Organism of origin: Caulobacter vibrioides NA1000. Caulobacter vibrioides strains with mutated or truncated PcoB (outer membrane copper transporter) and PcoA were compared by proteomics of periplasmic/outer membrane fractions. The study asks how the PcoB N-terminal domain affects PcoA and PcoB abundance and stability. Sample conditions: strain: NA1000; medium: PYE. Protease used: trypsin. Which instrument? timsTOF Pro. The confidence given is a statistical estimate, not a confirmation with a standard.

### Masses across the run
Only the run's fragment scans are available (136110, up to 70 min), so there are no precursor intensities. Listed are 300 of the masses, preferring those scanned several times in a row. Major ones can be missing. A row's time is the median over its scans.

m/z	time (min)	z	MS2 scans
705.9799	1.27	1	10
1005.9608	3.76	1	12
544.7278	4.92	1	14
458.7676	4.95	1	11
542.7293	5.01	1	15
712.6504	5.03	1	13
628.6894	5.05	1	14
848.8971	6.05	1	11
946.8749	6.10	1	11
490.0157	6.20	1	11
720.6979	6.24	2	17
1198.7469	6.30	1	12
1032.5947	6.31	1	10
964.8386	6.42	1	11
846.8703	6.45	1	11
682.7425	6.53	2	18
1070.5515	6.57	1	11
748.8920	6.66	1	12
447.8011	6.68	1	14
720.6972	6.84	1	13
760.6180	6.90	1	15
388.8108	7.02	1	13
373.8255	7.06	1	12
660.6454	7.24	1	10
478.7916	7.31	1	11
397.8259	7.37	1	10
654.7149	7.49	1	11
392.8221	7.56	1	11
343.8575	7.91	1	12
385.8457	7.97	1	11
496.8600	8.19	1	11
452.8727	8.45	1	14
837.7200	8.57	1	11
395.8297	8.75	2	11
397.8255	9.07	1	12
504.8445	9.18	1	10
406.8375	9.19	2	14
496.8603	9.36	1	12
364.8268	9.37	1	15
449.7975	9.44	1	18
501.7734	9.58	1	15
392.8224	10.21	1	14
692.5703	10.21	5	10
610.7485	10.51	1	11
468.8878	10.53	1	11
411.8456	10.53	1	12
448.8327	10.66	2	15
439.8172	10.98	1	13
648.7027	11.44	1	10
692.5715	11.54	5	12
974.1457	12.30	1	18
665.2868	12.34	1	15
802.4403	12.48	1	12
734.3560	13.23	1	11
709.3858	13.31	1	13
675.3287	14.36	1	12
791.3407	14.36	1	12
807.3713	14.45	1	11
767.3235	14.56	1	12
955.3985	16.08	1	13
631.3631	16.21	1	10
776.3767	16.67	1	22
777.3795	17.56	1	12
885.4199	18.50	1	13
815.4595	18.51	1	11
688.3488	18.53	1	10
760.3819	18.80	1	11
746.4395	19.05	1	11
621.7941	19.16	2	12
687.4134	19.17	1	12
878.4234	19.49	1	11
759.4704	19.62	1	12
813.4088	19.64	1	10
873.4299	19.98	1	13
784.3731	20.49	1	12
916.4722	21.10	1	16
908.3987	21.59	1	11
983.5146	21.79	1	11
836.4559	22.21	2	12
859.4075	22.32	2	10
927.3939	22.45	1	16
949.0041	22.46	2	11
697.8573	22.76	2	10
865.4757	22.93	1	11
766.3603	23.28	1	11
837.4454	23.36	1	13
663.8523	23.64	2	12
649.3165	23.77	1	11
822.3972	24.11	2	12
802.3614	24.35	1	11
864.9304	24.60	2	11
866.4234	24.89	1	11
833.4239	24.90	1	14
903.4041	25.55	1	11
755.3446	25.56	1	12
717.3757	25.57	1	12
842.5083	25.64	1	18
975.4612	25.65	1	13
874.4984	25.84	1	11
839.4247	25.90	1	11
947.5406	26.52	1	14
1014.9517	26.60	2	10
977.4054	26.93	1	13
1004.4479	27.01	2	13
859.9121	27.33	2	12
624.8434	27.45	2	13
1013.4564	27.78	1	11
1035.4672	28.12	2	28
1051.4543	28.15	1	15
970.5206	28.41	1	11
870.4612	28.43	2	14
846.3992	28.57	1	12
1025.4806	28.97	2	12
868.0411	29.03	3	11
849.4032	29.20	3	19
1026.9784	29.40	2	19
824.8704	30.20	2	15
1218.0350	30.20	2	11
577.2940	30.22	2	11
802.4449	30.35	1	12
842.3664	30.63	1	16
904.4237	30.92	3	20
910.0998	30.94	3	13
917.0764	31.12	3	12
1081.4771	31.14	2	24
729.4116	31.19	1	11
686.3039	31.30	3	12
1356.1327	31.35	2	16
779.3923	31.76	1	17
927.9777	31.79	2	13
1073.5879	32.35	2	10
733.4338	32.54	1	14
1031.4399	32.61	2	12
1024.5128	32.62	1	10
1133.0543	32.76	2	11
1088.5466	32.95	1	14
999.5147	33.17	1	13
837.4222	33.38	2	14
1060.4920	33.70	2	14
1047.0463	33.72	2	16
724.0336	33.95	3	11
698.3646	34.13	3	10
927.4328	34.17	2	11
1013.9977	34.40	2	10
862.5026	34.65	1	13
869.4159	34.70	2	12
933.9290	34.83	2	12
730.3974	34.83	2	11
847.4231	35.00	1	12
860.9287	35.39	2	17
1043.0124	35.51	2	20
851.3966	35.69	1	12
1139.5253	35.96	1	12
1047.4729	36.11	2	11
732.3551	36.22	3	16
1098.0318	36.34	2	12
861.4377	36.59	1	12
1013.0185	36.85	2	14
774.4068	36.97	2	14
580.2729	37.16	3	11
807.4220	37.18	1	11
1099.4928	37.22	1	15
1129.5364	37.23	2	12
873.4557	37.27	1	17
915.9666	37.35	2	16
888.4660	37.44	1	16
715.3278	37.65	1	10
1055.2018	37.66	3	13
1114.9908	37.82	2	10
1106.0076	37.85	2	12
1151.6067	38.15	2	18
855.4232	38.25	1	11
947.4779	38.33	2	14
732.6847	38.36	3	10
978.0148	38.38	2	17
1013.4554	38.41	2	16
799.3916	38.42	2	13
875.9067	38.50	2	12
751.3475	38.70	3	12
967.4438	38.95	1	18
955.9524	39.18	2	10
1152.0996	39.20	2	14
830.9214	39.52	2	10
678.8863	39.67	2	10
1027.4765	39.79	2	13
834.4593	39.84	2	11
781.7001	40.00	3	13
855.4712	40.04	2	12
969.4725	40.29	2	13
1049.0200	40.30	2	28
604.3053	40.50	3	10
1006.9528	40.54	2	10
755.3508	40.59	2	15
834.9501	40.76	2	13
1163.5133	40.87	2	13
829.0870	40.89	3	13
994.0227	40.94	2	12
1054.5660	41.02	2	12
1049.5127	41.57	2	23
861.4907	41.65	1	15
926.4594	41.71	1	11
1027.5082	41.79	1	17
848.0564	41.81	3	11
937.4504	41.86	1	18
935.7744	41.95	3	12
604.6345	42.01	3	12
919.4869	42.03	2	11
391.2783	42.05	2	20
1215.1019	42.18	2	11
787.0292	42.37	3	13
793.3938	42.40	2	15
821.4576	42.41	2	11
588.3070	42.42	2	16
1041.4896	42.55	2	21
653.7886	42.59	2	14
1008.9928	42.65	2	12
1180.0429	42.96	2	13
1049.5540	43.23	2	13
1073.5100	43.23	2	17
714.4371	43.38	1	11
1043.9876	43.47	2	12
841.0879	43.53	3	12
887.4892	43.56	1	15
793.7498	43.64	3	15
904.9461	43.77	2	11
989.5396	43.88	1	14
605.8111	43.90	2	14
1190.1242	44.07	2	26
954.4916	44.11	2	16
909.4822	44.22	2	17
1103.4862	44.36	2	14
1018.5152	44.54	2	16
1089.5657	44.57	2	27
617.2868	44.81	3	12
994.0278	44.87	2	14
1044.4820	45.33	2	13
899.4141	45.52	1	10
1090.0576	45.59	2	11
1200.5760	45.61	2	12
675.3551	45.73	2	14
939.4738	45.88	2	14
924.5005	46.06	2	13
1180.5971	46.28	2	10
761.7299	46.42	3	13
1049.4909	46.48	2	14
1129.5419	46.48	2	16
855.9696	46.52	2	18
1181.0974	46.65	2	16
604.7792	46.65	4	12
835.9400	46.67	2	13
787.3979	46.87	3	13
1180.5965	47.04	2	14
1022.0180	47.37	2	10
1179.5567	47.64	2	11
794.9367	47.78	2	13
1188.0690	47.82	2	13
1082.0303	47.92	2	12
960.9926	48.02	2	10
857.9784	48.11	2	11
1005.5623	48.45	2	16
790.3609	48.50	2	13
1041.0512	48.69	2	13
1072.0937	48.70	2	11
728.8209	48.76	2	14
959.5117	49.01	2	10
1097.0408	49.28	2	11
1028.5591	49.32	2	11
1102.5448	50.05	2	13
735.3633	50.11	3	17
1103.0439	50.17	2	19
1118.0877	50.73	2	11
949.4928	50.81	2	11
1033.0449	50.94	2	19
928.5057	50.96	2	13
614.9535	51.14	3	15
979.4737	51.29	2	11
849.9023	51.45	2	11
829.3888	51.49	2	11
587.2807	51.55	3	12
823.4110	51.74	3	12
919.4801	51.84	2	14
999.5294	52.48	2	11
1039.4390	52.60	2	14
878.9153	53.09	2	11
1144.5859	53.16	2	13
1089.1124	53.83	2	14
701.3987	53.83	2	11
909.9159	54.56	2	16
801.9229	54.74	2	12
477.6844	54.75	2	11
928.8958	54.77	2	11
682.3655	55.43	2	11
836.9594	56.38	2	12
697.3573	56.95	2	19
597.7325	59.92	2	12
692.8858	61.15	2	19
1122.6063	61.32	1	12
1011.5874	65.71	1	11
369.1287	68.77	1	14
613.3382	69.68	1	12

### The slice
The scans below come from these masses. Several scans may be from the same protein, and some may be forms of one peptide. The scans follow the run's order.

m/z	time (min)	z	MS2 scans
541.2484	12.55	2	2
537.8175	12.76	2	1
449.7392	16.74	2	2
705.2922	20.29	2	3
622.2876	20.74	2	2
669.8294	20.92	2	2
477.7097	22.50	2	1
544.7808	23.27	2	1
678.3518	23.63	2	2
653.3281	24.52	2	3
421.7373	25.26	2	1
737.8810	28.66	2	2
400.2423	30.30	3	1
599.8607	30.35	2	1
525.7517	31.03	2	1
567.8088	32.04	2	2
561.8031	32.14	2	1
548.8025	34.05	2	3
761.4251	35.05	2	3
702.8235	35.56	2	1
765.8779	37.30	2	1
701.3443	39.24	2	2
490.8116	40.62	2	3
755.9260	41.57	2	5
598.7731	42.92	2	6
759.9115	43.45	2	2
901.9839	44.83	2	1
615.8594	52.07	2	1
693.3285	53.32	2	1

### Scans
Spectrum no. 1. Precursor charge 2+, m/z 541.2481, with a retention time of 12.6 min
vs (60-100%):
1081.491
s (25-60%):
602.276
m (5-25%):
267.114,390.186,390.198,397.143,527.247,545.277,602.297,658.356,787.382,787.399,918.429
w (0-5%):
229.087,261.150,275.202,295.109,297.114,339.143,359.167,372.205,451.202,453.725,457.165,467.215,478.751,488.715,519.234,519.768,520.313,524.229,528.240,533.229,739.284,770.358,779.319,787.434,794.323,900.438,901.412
Peak labels:
ion	m/z
y3 +ENK	390.198
y5 +PD	602.276
y7 +GK	787.399
y8 +M	918.429
b2 +YM	295.109
y7-NH3	770.358
y8-NH3	901.412
y8-NH3++	451.202
a2	267.114
prec	1081.491
Rank 1: YMGKPDENK (0.95)

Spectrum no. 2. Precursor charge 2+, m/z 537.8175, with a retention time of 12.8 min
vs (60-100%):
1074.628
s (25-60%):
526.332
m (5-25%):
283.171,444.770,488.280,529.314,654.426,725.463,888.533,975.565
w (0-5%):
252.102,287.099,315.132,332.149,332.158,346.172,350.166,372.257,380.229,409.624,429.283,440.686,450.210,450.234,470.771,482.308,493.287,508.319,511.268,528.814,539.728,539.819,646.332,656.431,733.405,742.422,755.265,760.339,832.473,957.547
Peak labels:
ion	m/z
y3 +KPK	372.257
y4 +G	429.283
y5 +P	526.332
y6 +K	654.426
y7 +A	725.463
y8 +Y	888.533
y8++	444.770
y9 +S	975.565
y9++	488.280
b3 +VSY	350.166
y9-H2O	957.547
b3-H2O	332.158
prec-H2O++	528.814
prec-NH3++	529.314
prec	1074.628
internal PGKP	380.229
internal SYAK	450.234
Rank 1: VSYAKPGKPK (0.99)

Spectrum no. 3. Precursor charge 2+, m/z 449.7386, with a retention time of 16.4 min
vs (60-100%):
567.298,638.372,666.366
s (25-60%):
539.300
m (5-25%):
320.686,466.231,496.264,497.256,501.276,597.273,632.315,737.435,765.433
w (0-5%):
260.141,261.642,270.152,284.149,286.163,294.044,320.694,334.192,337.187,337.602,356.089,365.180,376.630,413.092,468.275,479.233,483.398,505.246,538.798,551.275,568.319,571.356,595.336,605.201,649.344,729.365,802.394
Peak labels:
ion	m/z
b5	496.264
b6 +A	567.298
b6++	284.149
b7 +V	666.366
b8 +V	765.433
b5-NH3	479.233
b7-NH3	649.344
a6	539.300
a7	638.372
a8	737.435
Rank 1: AGRPNAVVD (0.90)

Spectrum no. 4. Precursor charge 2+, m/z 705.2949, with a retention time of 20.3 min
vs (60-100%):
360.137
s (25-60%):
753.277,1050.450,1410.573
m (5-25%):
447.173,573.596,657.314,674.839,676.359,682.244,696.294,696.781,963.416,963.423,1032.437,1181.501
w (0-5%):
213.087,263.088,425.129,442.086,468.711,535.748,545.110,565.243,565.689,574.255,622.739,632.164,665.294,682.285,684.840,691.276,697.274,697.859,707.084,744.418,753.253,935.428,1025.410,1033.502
Peak labels:
ion	m/z
y2 +DE	263.088
y3 +P	360.137
y4 +S	447.173
y6 +PL	657.314
b7	682.244
b8 +A	753.277
b10 +PL	963.416
b11 +S	1050.450
b12++ +P	574.255
b11-H2O	1032.437
a10	935.428
prec-H2O++	696.294
prec-NH3++	696.781
internal PD	213.087
Rank 1: AADGDHDAPLSPDE (0.90)

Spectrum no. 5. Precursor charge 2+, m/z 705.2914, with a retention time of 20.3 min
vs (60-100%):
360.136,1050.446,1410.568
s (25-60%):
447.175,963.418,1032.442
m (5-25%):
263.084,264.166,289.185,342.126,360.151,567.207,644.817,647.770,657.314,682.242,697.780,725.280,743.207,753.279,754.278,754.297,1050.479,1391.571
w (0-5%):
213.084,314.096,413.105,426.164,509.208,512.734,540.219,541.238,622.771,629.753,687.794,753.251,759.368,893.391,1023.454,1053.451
Same precursor as scan 4 and at about the same time. The peaks in common include that scan's b7, b8, b10, b11, y2, y3, y4 and y6.
Peak labels:
ion	m/z
y2 +DE	263.084
y3 +P	360.136
y4 +S	447.175
y6 +PL	657.314
b6	567.207
b7 +D	682.242
b8 +A	753.279
b10 +PL	963.418
b11 +S	1050.446
y3-H2O	342.126
b11-H2O	1032.442
b13-H2O++	622.771
a8	725.280
Rank 1: AADGDHDAPLSPDE (0.90)

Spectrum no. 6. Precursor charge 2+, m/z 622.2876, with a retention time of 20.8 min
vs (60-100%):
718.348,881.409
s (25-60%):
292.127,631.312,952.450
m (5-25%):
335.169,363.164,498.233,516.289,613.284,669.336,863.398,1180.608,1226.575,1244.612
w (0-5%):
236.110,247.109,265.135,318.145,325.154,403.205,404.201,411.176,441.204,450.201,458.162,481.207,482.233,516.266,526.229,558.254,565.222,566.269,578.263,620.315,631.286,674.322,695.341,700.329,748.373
Peak labels:
ion	m/z
y3 +NNR	403.205
y4 +I	516.289
y5 +D	631.312
y6 +S	718.348
y7 +Y	881.409
y7++	441.204
y8 +A	952.450
y9++ +Y	558.254
b3 +AGY	292.127
b4 +A	363.164
b5 +Y	526.229
y6-H2O	700.329
y7-H2O	863.398
y10-NH3++	578.263
a4	335.169
a5	498.233
prec-H2O++	613.284
Rank 1: AGYAYSDINNR (0.99)

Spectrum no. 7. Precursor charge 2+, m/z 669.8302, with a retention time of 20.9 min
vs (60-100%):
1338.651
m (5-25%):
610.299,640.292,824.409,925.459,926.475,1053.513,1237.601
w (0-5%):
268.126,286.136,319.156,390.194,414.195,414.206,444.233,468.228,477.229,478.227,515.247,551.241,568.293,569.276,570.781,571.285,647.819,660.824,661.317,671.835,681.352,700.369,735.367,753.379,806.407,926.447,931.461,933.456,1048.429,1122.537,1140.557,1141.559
Peak labels:
ion	m/z
y3 +DGK	319.156
y4 +A	390.194
y5 +S	477.229
y6 +Y	640.292
y7 +L	753.379
y8 +A	824.409
y9 +T	925.459
y10 +Q	1053.513
y11 +S	1140.557
y11++	570.781
y12 +P	1237.601
b3 +TPS	286.136
b4 +Q	414.195
b5 +T	515.247
y7-H2O	735.367
y8-H2O	806.407
y11-H2O	1122.537
y12-H2O++	610.299
b3-H2O	268.126
b7-H2O	681.352
b9-H2O	931.461
prec-H2O++	660.824
prec-NH3++	661.317
prec	1338.651
y11++ isotope	571.285
y11 isotope	1141.559
Rank 1: TPSQTALYSADGK (0.99)

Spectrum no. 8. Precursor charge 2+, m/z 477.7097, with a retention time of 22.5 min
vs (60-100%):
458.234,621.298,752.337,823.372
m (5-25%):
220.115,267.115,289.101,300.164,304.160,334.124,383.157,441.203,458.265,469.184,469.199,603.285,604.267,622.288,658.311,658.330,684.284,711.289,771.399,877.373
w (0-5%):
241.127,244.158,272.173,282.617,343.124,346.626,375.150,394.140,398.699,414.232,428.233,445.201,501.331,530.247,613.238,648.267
Peak labels:
ion	m/z
y2 +ER	304.160
y4 +PG	458.234
y5 +Y	621.298
y6 +M	752.337
y7 +A	823.372
b3 +MAM	334.124
y4-NH3	441.203
y5-H2O	603.285
y5-NH3	604.267
prec-NH3++	469.199
Rank 1: MAMYPGER (0.99)

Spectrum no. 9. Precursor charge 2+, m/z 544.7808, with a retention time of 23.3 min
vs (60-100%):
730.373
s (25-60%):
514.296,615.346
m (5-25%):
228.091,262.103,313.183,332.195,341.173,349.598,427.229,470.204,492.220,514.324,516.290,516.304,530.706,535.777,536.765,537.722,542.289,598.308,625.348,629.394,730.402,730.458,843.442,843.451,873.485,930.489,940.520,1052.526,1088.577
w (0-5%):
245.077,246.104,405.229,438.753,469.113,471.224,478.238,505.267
Peak labels:
ion	m/z
y4	514.296
y5 +T	615.346
y6 +D	730.373
y7 +I	843.451
y8 +S	930.489
b3 +SAS	246.104
y5-NH3	598.308
prec-H2O++	535.777
Rank 1: SASIDTPIER (0.99)

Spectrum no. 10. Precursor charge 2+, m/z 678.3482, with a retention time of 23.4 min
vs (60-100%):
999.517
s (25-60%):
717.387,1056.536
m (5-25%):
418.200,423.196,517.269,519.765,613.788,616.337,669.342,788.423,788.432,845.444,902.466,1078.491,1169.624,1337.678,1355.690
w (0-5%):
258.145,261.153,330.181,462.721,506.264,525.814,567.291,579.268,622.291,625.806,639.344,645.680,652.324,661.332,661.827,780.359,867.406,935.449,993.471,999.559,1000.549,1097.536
Peak labels:
ion	m/z
y3 +NQ[Deamidated]R	418.200
y4 +V	517.269
y5 +V	616.337
y6 +T	717.387
y7 +A	788.423
y8 +G	845.444
y9 +G	902.466
y10 +P	999.517
y11 +G	1056.536
y12 +I	1169.624
y11-H2O++	519.765
prec-H2O++	669.342
prec	1355.690
Rank 1: ADIGPGGATVVNQ[Deamidated]R (0.70); ADIGPGGATVVN[Deamidated]QR (0.25)

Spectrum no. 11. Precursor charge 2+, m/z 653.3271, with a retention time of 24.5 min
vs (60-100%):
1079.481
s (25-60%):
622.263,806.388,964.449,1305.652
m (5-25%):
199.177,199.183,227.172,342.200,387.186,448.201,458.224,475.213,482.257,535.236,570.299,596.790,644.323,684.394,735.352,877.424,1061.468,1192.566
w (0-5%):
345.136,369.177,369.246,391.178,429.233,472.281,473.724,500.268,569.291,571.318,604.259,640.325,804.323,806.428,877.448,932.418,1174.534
Peak labels:
ion	m/z
y3 +DKE	391.178
y4 +G	448.201
y5 +S	535.236
y6 +S	622.263
y7 +L	735.352
y8 +A	806.388
y9 +A	877.424
y10 +S	964.449
y11 +D	1079.481
y12 +I	1192.566
y12++	596.790
b2 +LI	227.172
b3 +D	342.200
b4 +S	429.233
b5 +A	500.268
b6 +A	571.318
b7 +L	684.394
y6-H2O	604.259
y10-H2O++	473.724
y11-H2O	1061.468
b5-H2O	482.257
a2	199.183
prec-H2O++	644.323
prec	1305.652
internal DSAA	345.136
internal IDSA	387.186
Rank 1: LIDSAALSSGDKE (0.99)

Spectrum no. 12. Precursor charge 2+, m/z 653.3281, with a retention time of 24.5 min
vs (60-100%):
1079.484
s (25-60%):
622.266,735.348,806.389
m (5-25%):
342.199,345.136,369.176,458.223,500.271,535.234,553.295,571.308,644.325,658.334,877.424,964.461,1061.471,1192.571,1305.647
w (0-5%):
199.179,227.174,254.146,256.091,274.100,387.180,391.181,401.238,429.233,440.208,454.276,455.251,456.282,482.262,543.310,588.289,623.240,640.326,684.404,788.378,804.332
Same precursor as scan 11 and at about the same time. Shared peaks include that scan's y5, y6, y7, y8, y9, y10, y11 and y12.
Peak labels:
ion	m/z
y3 +DKE	391.181
y5 +SG	535.234
y6 +S	622.266
y7 +L	735.348
y8 +A	806.389
y9 +A	877.424
y10 +S	964.461
y11 +D	1079.484
y12 +I	1192.571
b2 +LI	227.174
b3 +D	342.199
b4 +S	429.233
b5 +A	500.271
b6 +A	571.308
y8-H2O	788.378
y11-H2O	1061.471
b5-H2O	482.262
b6-H2O	553.295
a2	199.179
a4	401.238
a6	543.310
prec-H2O++	644.325
prec	1305.647
internal DSA-H2O	256.091
internal DSA	274.100
Rank 1: LIDSAALSSGDKE (0.99)

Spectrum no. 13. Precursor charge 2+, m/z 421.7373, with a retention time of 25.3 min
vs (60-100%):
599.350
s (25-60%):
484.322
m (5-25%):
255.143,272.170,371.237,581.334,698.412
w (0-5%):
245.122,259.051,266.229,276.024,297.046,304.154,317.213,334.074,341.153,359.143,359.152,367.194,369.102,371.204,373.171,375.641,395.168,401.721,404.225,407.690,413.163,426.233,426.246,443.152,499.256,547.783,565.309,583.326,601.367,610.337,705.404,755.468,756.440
Peak labels:
ion	m/z
y2 +PR	272.170
y3 +V	371.237
y4 +I	484.322
y5 +D	599.350
y6 +V	698.412
b4	359.152
y2-NH3	255.143
y5-H2O	581.334
Rank 1: SGVDIVPR (0.99)

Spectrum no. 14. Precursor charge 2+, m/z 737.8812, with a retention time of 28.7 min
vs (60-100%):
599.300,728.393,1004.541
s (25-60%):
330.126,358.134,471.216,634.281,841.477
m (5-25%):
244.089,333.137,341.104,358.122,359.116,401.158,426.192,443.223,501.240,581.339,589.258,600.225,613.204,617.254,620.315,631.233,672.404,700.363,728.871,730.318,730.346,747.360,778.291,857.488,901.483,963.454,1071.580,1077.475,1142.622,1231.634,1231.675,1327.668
Peak labels:
ion	m/z
y4	333.137
y8	728.393
y9 +I	841.477
y10 +Y	1004.541
y12 +NL	1231.675
b2 +DQ	244.089
b3 +N	358.134
b4 +L	471.216
b5 +Y	634.281
b6 +I	747.360
b9 +KPV	1071.580
b10 +A	1142.622
b3-NH3	341.104
b5-NH3	617.254
b6-NH3	730.346
b12-NH3++	620.315
a4	443.223
prec-H2O++	728.871
Rank 1: DQNLYIKPVAGGAE (0.99)

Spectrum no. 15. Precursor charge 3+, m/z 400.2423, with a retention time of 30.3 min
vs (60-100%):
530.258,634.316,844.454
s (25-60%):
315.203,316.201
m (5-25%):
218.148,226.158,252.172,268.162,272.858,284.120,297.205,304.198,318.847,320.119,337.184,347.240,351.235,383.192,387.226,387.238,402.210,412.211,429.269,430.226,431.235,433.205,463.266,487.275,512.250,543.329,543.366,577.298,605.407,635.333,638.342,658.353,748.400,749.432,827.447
Peak labels:
ion	m/z
y2 +AK	218.148
y3 +P	315.203
y4 +D	430.226
y5 +F	577.298
y6 +G	634.316
y8 +PI	844.454
y10++ +LK	543.329
y4-H2O	412.211
b6-NH3	605.407
internal PIG	268.162
internal IGFD	433.205
internal PIGFD	530.258
Rank 1: ILKPIGFDPAK (0.99)

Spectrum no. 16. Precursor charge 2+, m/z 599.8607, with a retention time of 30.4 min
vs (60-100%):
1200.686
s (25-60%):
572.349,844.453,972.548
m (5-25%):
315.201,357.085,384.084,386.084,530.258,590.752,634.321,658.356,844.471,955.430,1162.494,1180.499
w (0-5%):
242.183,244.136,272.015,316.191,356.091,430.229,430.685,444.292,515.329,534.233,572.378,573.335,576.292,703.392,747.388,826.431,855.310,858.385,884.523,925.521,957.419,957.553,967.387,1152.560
The same neutral mass as scan 15, in a different charge state and at about the same time. Recurring here: that scan's y3, y4, y6 and y8.
Peak labels:
ion	m/z
y3 +PAK	315.201
y4 +D	430.229
y6 +GF	634.321
y8 +PI	844.453
y9 +K	972.548
b8	884.523
internal PIGFD	530.258
Rank 1: ILKPIGFDPAK (0.99)

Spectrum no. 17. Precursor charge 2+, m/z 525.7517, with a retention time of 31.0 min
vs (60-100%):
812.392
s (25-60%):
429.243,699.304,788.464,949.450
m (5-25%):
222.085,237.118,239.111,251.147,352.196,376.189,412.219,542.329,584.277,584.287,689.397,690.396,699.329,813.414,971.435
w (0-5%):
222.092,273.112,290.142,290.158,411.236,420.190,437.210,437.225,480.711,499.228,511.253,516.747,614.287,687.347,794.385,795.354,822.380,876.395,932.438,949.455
Peak labels:
ion	m/z
y2 +DR	290.142
y3 +F	437.210
y4 +F	584.287
y5 +D	699.304
y6 +L	812.392
y7 +H	949.450
b2 +TH	239.111
b3 +L	352.196
b5 +DF	614.287
b7 +FD	876.395
y3-NH3	420.190
y6-H2O	794.385
y6-NH3	795.354
y7-NH3	932.438
prec-H2O++	516.747
internal HL	251.147
Rank 1: THLDFFDR (0.99)

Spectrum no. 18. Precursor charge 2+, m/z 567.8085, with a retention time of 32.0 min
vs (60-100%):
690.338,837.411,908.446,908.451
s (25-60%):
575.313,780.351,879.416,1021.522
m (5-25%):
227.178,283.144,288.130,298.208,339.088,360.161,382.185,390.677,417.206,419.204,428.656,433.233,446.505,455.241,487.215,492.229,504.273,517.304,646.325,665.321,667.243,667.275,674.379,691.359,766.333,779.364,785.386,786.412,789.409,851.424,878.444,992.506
Peak labels:
ion	m/z
y5	433.233
y6 +A	504.273
y7 +A	575.313
y8 +D	690.338
y9 +F	837.411
y9++	419.204
y10 +A	908.446
y11 +L	1021.522
b2 +LL	227.178
b3 +A	298.208
Rank 1: LLAFDAATGAGK (0.99)

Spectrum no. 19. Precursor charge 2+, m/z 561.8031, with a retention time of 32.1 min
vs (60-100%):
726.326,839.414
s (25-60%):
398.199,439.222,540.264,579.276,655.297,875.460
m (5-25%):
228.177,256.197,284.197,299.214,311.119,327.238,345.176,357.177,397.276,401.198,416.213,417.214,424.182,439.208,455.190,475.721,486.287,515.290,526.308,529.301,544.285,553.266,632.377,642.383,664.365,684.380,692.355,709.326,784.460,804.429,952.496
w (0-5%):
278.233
Peak labels:
ion	m/z
y2 +YE	311.119
y3 +K	439.222
y4 +T	540.264
y5 +D	655.297
y6 +A	726.326
y7 +L	839.414
y8 +I	952.496
b3 +GLI	284.197
b4 +L	397.276
b7 +ADT	684.380
a3	256.197
internal DTK	345.176
internal LADT	401.198
internal ADTK	416.213
Rank 1: GLILADTKYE (0.99)

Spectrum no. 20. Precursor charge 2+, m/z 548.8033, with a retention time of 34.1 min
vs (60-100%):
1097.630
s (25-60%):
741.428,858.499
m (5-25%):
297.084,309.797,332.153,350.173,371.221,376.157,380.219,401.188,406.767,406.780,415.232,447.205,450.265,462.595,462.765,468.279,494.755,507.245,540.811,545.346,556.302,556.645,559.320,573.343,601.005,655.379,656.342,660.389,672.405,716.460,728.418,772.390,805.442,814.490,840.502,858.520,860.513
Peak labels:
ion	m/z
y8	805.442
b5	573.343
b6 +V	672.405
b7++ +S	380.219
b8 +V	858.499
b6-NH3	655.379
b7-H2O	741.428
b7-H2O++	371.221
b8-H2O	840.502
a5	545.346
internal PAIVS	468.279
Rank 1: KYPAIVSVYG (0.99)

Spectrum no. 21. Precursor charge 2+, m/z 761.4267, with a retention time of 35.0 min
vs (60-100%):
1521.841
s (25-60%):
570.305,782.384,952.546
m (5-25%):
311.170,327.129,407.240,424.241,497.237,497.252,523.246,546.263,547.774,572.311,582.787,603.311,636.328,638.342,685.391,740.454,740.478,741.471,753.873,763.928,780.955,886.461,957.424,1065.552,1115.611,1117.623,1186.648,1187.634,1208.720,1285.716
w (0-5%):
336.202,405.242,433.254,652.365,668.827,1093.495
Peak labels:
ion	m/z
y9	952.546
y10 +Y	1115.611
y11 +A	1186.648
y12 +V	1285.716
b3 +HVV	336.202
b4 +A	407.240
b5 +Y	570.305
b7 +PD	782.384
b9++ +PN	497.237
b11-H2O	1187.634
prec	1521.841
internal PNV	311.170
internal DPN	327.129
Rank 1: HVVAYPDPNVLIGK (0.99)

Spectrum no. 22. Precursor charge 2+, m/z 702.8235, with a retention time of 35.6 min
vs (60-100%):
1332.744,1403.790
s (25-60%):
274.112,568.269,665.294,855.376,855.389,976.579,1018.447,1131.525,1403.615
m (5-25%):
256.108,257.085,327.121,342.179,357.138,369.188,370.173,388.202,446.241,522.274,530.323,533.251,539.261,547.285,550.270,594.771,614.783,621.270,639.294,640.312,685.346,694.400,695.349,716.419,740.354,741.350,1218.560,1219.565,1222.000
Peak labels:
ion	m/z
y4	568.269
y6 +TA	740.354
y7 +D	855.389
y8 +Y	1018.447
y9 +L	1131.525
y10 +S	1218.560
b4	550.270
b5 +D	665.294
b2-H2O	256.108
b3-H2O	369.188
y10 isotope	1219.565
Rank 1: WSLYDTAYTER (0.99)

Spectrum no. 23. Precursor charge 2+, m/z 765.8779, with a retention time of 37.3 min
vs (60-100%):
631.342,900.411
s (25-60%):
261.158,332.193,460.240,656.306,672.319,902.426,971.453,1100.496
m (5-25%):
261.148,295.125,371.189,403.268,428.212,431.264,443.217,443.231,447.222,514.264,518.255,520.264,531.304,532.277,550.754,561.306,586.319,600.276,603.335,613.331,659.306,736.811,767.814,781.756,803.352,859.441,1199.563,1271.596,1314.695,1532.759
Peak labels:
ion	m/z
y4	460.240
y6 +PD	672.319
y7 +M	803.352
y8 +P	900.411
y9 +A	971.453
y10 +E	1100.496
y10++	550.754
y11 +V	1199.563
y11++	600.276
b2 +LF	261.158
b3 +A	332.193
b4 +V	431.264
b6 +EA	631.342
b8 +PM	859.441
y4-NH3	443.217
b6-H2O	613.331
a4	403.268
internal AVEA	371.189
internal PDSK	428.212
internal FAVE	447.222
internal PMPDSK	656.306
Rank 1: LFAVEAPMPDSKPE (0.99)

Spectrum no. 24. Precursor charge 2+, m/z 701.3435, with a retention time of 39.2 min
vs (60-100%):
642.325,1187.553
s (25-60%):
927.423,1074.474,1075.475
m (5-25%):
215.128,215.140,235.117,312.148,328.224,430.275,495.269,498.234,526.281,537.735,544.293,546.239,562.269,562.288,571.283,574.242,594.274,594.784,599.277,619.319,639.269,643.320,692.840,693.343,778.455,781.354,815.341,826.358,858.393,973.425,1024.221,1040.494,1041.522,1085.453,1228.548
Peak labels:
ion	m/z
y5	642.325
y7 +TD	858.393
y8 +D	973.425
y9 +T	1074.474
y9++	537.735
y10 +L	1187.553
y10++	594.274
b2 +TI	215.140
b3 +L	328.224
b5 +TD	544.293
b10++	571.283
b5-H2O	526.281
b10-H2O++	562.269
prec-NH3++	692.840
internal PH	235.117
internal PHFI	495.269
prec-NH3++ isotope	693.343
y9 isotope	1075.475
Rank 1: TILTDTDPHFIE (0.99)

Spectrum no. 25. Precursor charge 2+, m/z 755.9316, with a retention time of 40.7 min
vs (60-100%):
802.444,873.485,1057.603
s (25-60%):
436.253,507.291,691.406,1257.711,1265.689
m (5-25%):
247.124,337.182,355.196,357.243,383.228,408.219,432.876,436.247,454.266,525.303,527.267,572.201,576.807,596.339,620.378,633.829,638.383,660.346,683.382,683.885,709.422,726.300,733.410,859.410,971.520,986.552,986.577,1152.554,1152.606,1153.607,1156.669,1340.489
Peak labels:
ion	m/z
y3 +PLK	357.243
y8	802.444
y9 +A	873.485
y10 +I	986.577
y11 +A	1057.603
y12 +V	1156.669
y13 +T	1257.711
b4	355.196
b5 +V	454.266
b6 +A	525.303
b7 +I	638.383
b8 +A	709.422
b4-H2O	337.182
b5-H2O	436.253
b6-H2O	507.291
b7-H2O	620.378
b8-H2O	691.406
Rank 1: GPVTVAIAPYAGGPLK (0.90)

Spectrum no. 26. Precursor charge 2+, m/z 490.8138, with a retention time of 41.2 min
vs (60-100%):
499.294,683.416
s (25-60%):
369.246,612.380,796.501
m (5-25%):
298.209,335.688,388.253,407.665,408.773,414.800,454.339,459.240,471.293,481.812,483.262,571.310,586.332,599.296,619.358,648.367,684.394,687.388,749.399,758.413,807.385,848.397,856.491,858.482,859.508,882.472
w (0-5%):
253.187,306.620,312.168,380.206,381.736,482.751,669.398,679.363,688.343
Peak labels:
ion	m/z
y5	499.294
y6 +L	612.380
y7 +A	683.416
y8 +L	796.501
b3 +ALL	298.209
b4 +A	369.246
prec-H2O++	481.812
Rank 1: ALLALPVGAR (0.85); none of these (0.15)

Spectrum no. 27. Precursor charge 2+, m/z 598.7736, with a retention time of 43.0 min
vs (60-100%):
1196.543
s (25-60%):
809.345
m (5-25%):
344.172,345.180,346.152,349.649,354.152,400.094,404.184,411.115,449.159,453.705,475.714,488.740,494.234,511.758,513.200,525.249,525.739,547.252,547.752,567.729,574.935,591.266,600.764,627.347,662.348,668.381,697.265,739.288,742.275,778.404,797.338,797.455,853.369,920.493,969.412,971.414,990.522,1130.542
Peak labels: no assignments
Rank 1: no confident match

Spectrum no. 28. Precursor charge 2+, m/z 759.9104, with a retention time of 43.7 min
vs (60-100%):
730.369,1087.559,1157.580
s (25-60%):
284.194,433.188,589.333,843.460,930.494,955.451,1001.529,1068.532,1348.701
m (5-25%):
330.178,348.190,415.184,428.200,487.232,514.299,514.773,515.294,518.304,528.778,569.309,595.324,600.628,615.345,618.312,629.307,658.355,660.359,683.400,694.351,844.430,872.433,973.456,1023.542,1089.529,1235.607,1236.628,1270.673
Peak labels:
ion	m/z
y4	514.299
y5 +T	615.345
y6 +D	730.369
y7 +I	843.460
y8 +S	930.494
y9 +A	1001.529
y11 +FS	1235.607
y11++	618.312
y12 +I	1348.701
b3 +VAI	284.194
b5 +FS	518.304
b6 +A	589.333
b7-H2O	658.355
internal IFS-H2O	330.178
internal IFS	348.190
Rank 1: VAIFSASIDTPIER (0.50); VALFSASIDTPIER (0.50)

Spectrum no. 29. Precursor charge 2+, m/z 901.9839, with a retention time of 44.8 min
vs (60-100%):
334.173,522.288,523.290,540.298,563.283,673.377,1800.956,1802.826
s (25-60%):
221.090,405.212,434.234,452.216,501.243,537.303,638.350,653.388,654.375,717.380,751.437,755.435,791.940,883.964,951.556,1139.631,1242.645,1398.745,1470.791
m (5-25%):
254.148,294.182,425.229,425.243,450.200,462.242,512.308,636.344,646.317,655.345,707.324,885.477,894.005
Peak labels:
ion	m/z
y4	537.303
y5 +T	638.350
y6 +L	751.437
y8 +SI	951.556
y10 +ST	1139.631
y13 +GTT	1398.745
y15++ +LA	791.940
b2 +GY	221.090
b3 +L	334.173
b4 +A	405.212
b5 +G	462.242
b6 +T	563.283
b7-H2O	646.317
Rank 1: GYLAGTTSTSILTLYNK (0.99)

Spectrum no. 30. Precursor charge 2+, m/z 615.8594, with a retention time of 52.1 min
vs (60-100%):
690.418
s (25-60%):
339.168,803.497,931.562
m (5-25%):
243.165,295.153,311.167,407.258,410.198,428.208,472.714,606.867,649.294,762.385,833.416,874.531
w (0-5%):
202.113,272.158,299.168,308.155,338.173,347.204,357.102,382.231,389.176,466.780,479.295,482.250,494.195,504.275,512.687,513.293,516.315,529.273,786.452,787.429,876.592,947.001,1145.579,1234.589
Peak labels:
ion	m/z
y3 +FLK	407.258
y6 +PSV	690.418
y7 +L	803.497
y8 +A	874.531
y9 +G	931.562
b5	428.208
y2-NH3	243.165
b4-H2O	339.168
b5-H2O	410.198
a3	272.158
internal GLGA	299.168
Rank 1: EGLGALPSVFLK (0.90)

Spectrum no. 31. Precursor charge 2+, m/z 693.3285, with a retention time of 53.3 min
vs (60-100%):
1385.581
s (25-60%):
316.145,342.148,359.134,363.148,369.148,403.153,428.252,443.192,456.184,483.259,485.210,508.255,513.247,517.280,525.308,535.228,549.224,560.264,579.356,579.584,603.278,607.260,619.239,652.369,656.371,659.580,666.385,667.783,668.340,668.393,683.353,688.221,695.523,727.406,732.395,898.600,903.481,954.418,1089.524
Peak labels:
ion	m/z
b3 +GDW	359.134
b4 +P	456.184
b6 +VI	668.340
Rank 1: GDWPVIGLEGVDE (0.40); none of these (0.60)

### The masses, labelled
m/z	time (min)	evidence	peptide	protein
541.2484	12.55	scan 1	YMGKPDENK	Xaa-pro dipeptidyl-peptidase (A0A0H3CBJ5)
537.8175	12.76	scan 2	VSYAKPGKPK	Xaa-pro dipeptidyl-peptidase (A0A0H3CBJ5)
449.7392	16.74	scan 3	AGRPNAVVD	Xaa-pro dipeptidyl-peptidase (A0A0H3CBJ5)
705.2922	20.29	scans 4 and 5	AADGDHDAPLSPDE	purC2
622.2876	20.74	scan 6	AGYAYSDINNR	Xaa-pro dipeptidyl-peptidase (A0A0H3CBJ5)
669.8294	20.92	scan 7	TPSQTALYSADGK	Xaa-pro dipeptidyl-peptidase (A0A0H3CBJ5)
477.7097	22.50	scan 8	MAMYPGER	Xaa-pro dipeptidyl-peptidase (A0A0H3CBJ5)
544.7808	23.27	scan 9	SASIDTPIER	Xaa-pro dipeptidyl-peptidase (A0A0H3CBJ5)
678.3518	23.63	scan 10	ADIGPGGATVVNQ[Deamidated]R (site uncertain)	Xaa-pro dipeptidyl-peptidase (A0A0H3CBJ5)
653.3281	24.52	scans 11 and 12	LIDSAALSSGDKE	Xaa-pro dipeptidyl-peptidase (A0A0H3CBJ5)
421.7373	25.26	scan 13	SGVDIVPR	Xaa-pro dipeptidyl-peptidase (A0A0H3CBJ5)
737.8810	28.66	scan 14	DQNLYIKPVAGGAE	Xaa-pro dipeptidyl-peptidase (A0A0H3CBJ5)
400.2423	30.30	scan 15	ILKPIGFDPAK	Xaa-pro dipeptidyl-peptidase (A0A0H3CBJ5)
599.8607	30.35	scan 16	ILKPIGFDPAK	Xaa-pro dipeptidyl-peptidase (A0A0H3CBJ5)
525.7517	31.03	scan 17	THLDFFDR	Xaa-pro dipeptidyl-peptidase (A0A0H3CBJ5)
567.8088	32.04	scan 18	LLAFDAATGAGK	Xaa-pro dipeptidyl-peptidase (A0A0H3CBJ5)
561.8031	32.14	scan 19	GLILADTKYE	purC2
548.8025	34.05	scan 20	KYPAIVSVYG	Xaa-pro dipeptidyl-peptidase (A0A0H3CBJ5)
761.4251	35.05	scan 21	HVVAYPDPNVLIGK	purC2
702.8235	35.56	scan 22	WSLYDTAYTER	Xaa-pro dipeptidyl-peptidase (A0A0H3CBJ5)
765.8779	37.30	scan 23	LFAVEAPMPDSKPE	Adenine DNA glycosylase (A0A0H3C6P6)
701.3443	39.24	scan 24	TILTDTDPHFIE	Xaa-pro dipeptidyl-peptidase (A0A0H3CBJ5)
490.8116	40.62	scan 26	ALLALPVGAR	TetR-family transcriptional regulator (A0A0H3CBC7)
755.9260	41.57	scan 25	GPVTVAIAPYAGGPLK	DUF1131 domain-containing protein (A0A0H3C558)
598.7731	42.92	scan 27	unknown	-
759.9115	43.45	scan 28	VAIFSASIDTPIER (I or L uncertain)	Xaa-pro dipeptidyl-peptidase (A0A0H3CBJ5)
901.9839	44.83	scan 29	GYLAGTTSTSILTLYNK	purC2
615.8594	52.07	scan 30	EGLGALPSVFLK	Adenine DNA glycosylase (A0A0H3C6P6)
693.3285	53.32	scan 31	GDWPVIGLEGVDE (only a guess)	Xaa-pro dipeptidyl-peptidase (A0A0H3CBJ5), if the peptide is right

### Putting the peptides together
- Scans 1, 2, 3, 6, 7, 8, 9, 10, 11, 12, 13, 14, 15, 16, 17, 18, 20, 22, 24 and 28: 18 peptides of Xaa-pro dipeptidyl-peptidase (CCNA_02237, A0A0H3CBJ5). These scans cover residues 80-92, 168-181, 228-249, 253-261, 311-334, 391-404, 409-418, 447-459, 502-522, 632-662, 703-710 and 726-733 of its 738 residues. Scan 31 may belong here too.
- Scans 4, 5, 19, 21 and 29: 4 peptides of Putative phosphoribosylaminoimidazole-succinocarboxamide synthase 2 (purC2, Q9A3G2). These scans cover residues 79-92, 105-121, 152-165 and 199-208 of its 320 residues.
- Scans 23 and 30: 2 peptides of Adenine DNA glycosylase (CCNA_00381, A0A0H3C6P6). These scans cover residues 157-170 and 329-340 of its 349 residues.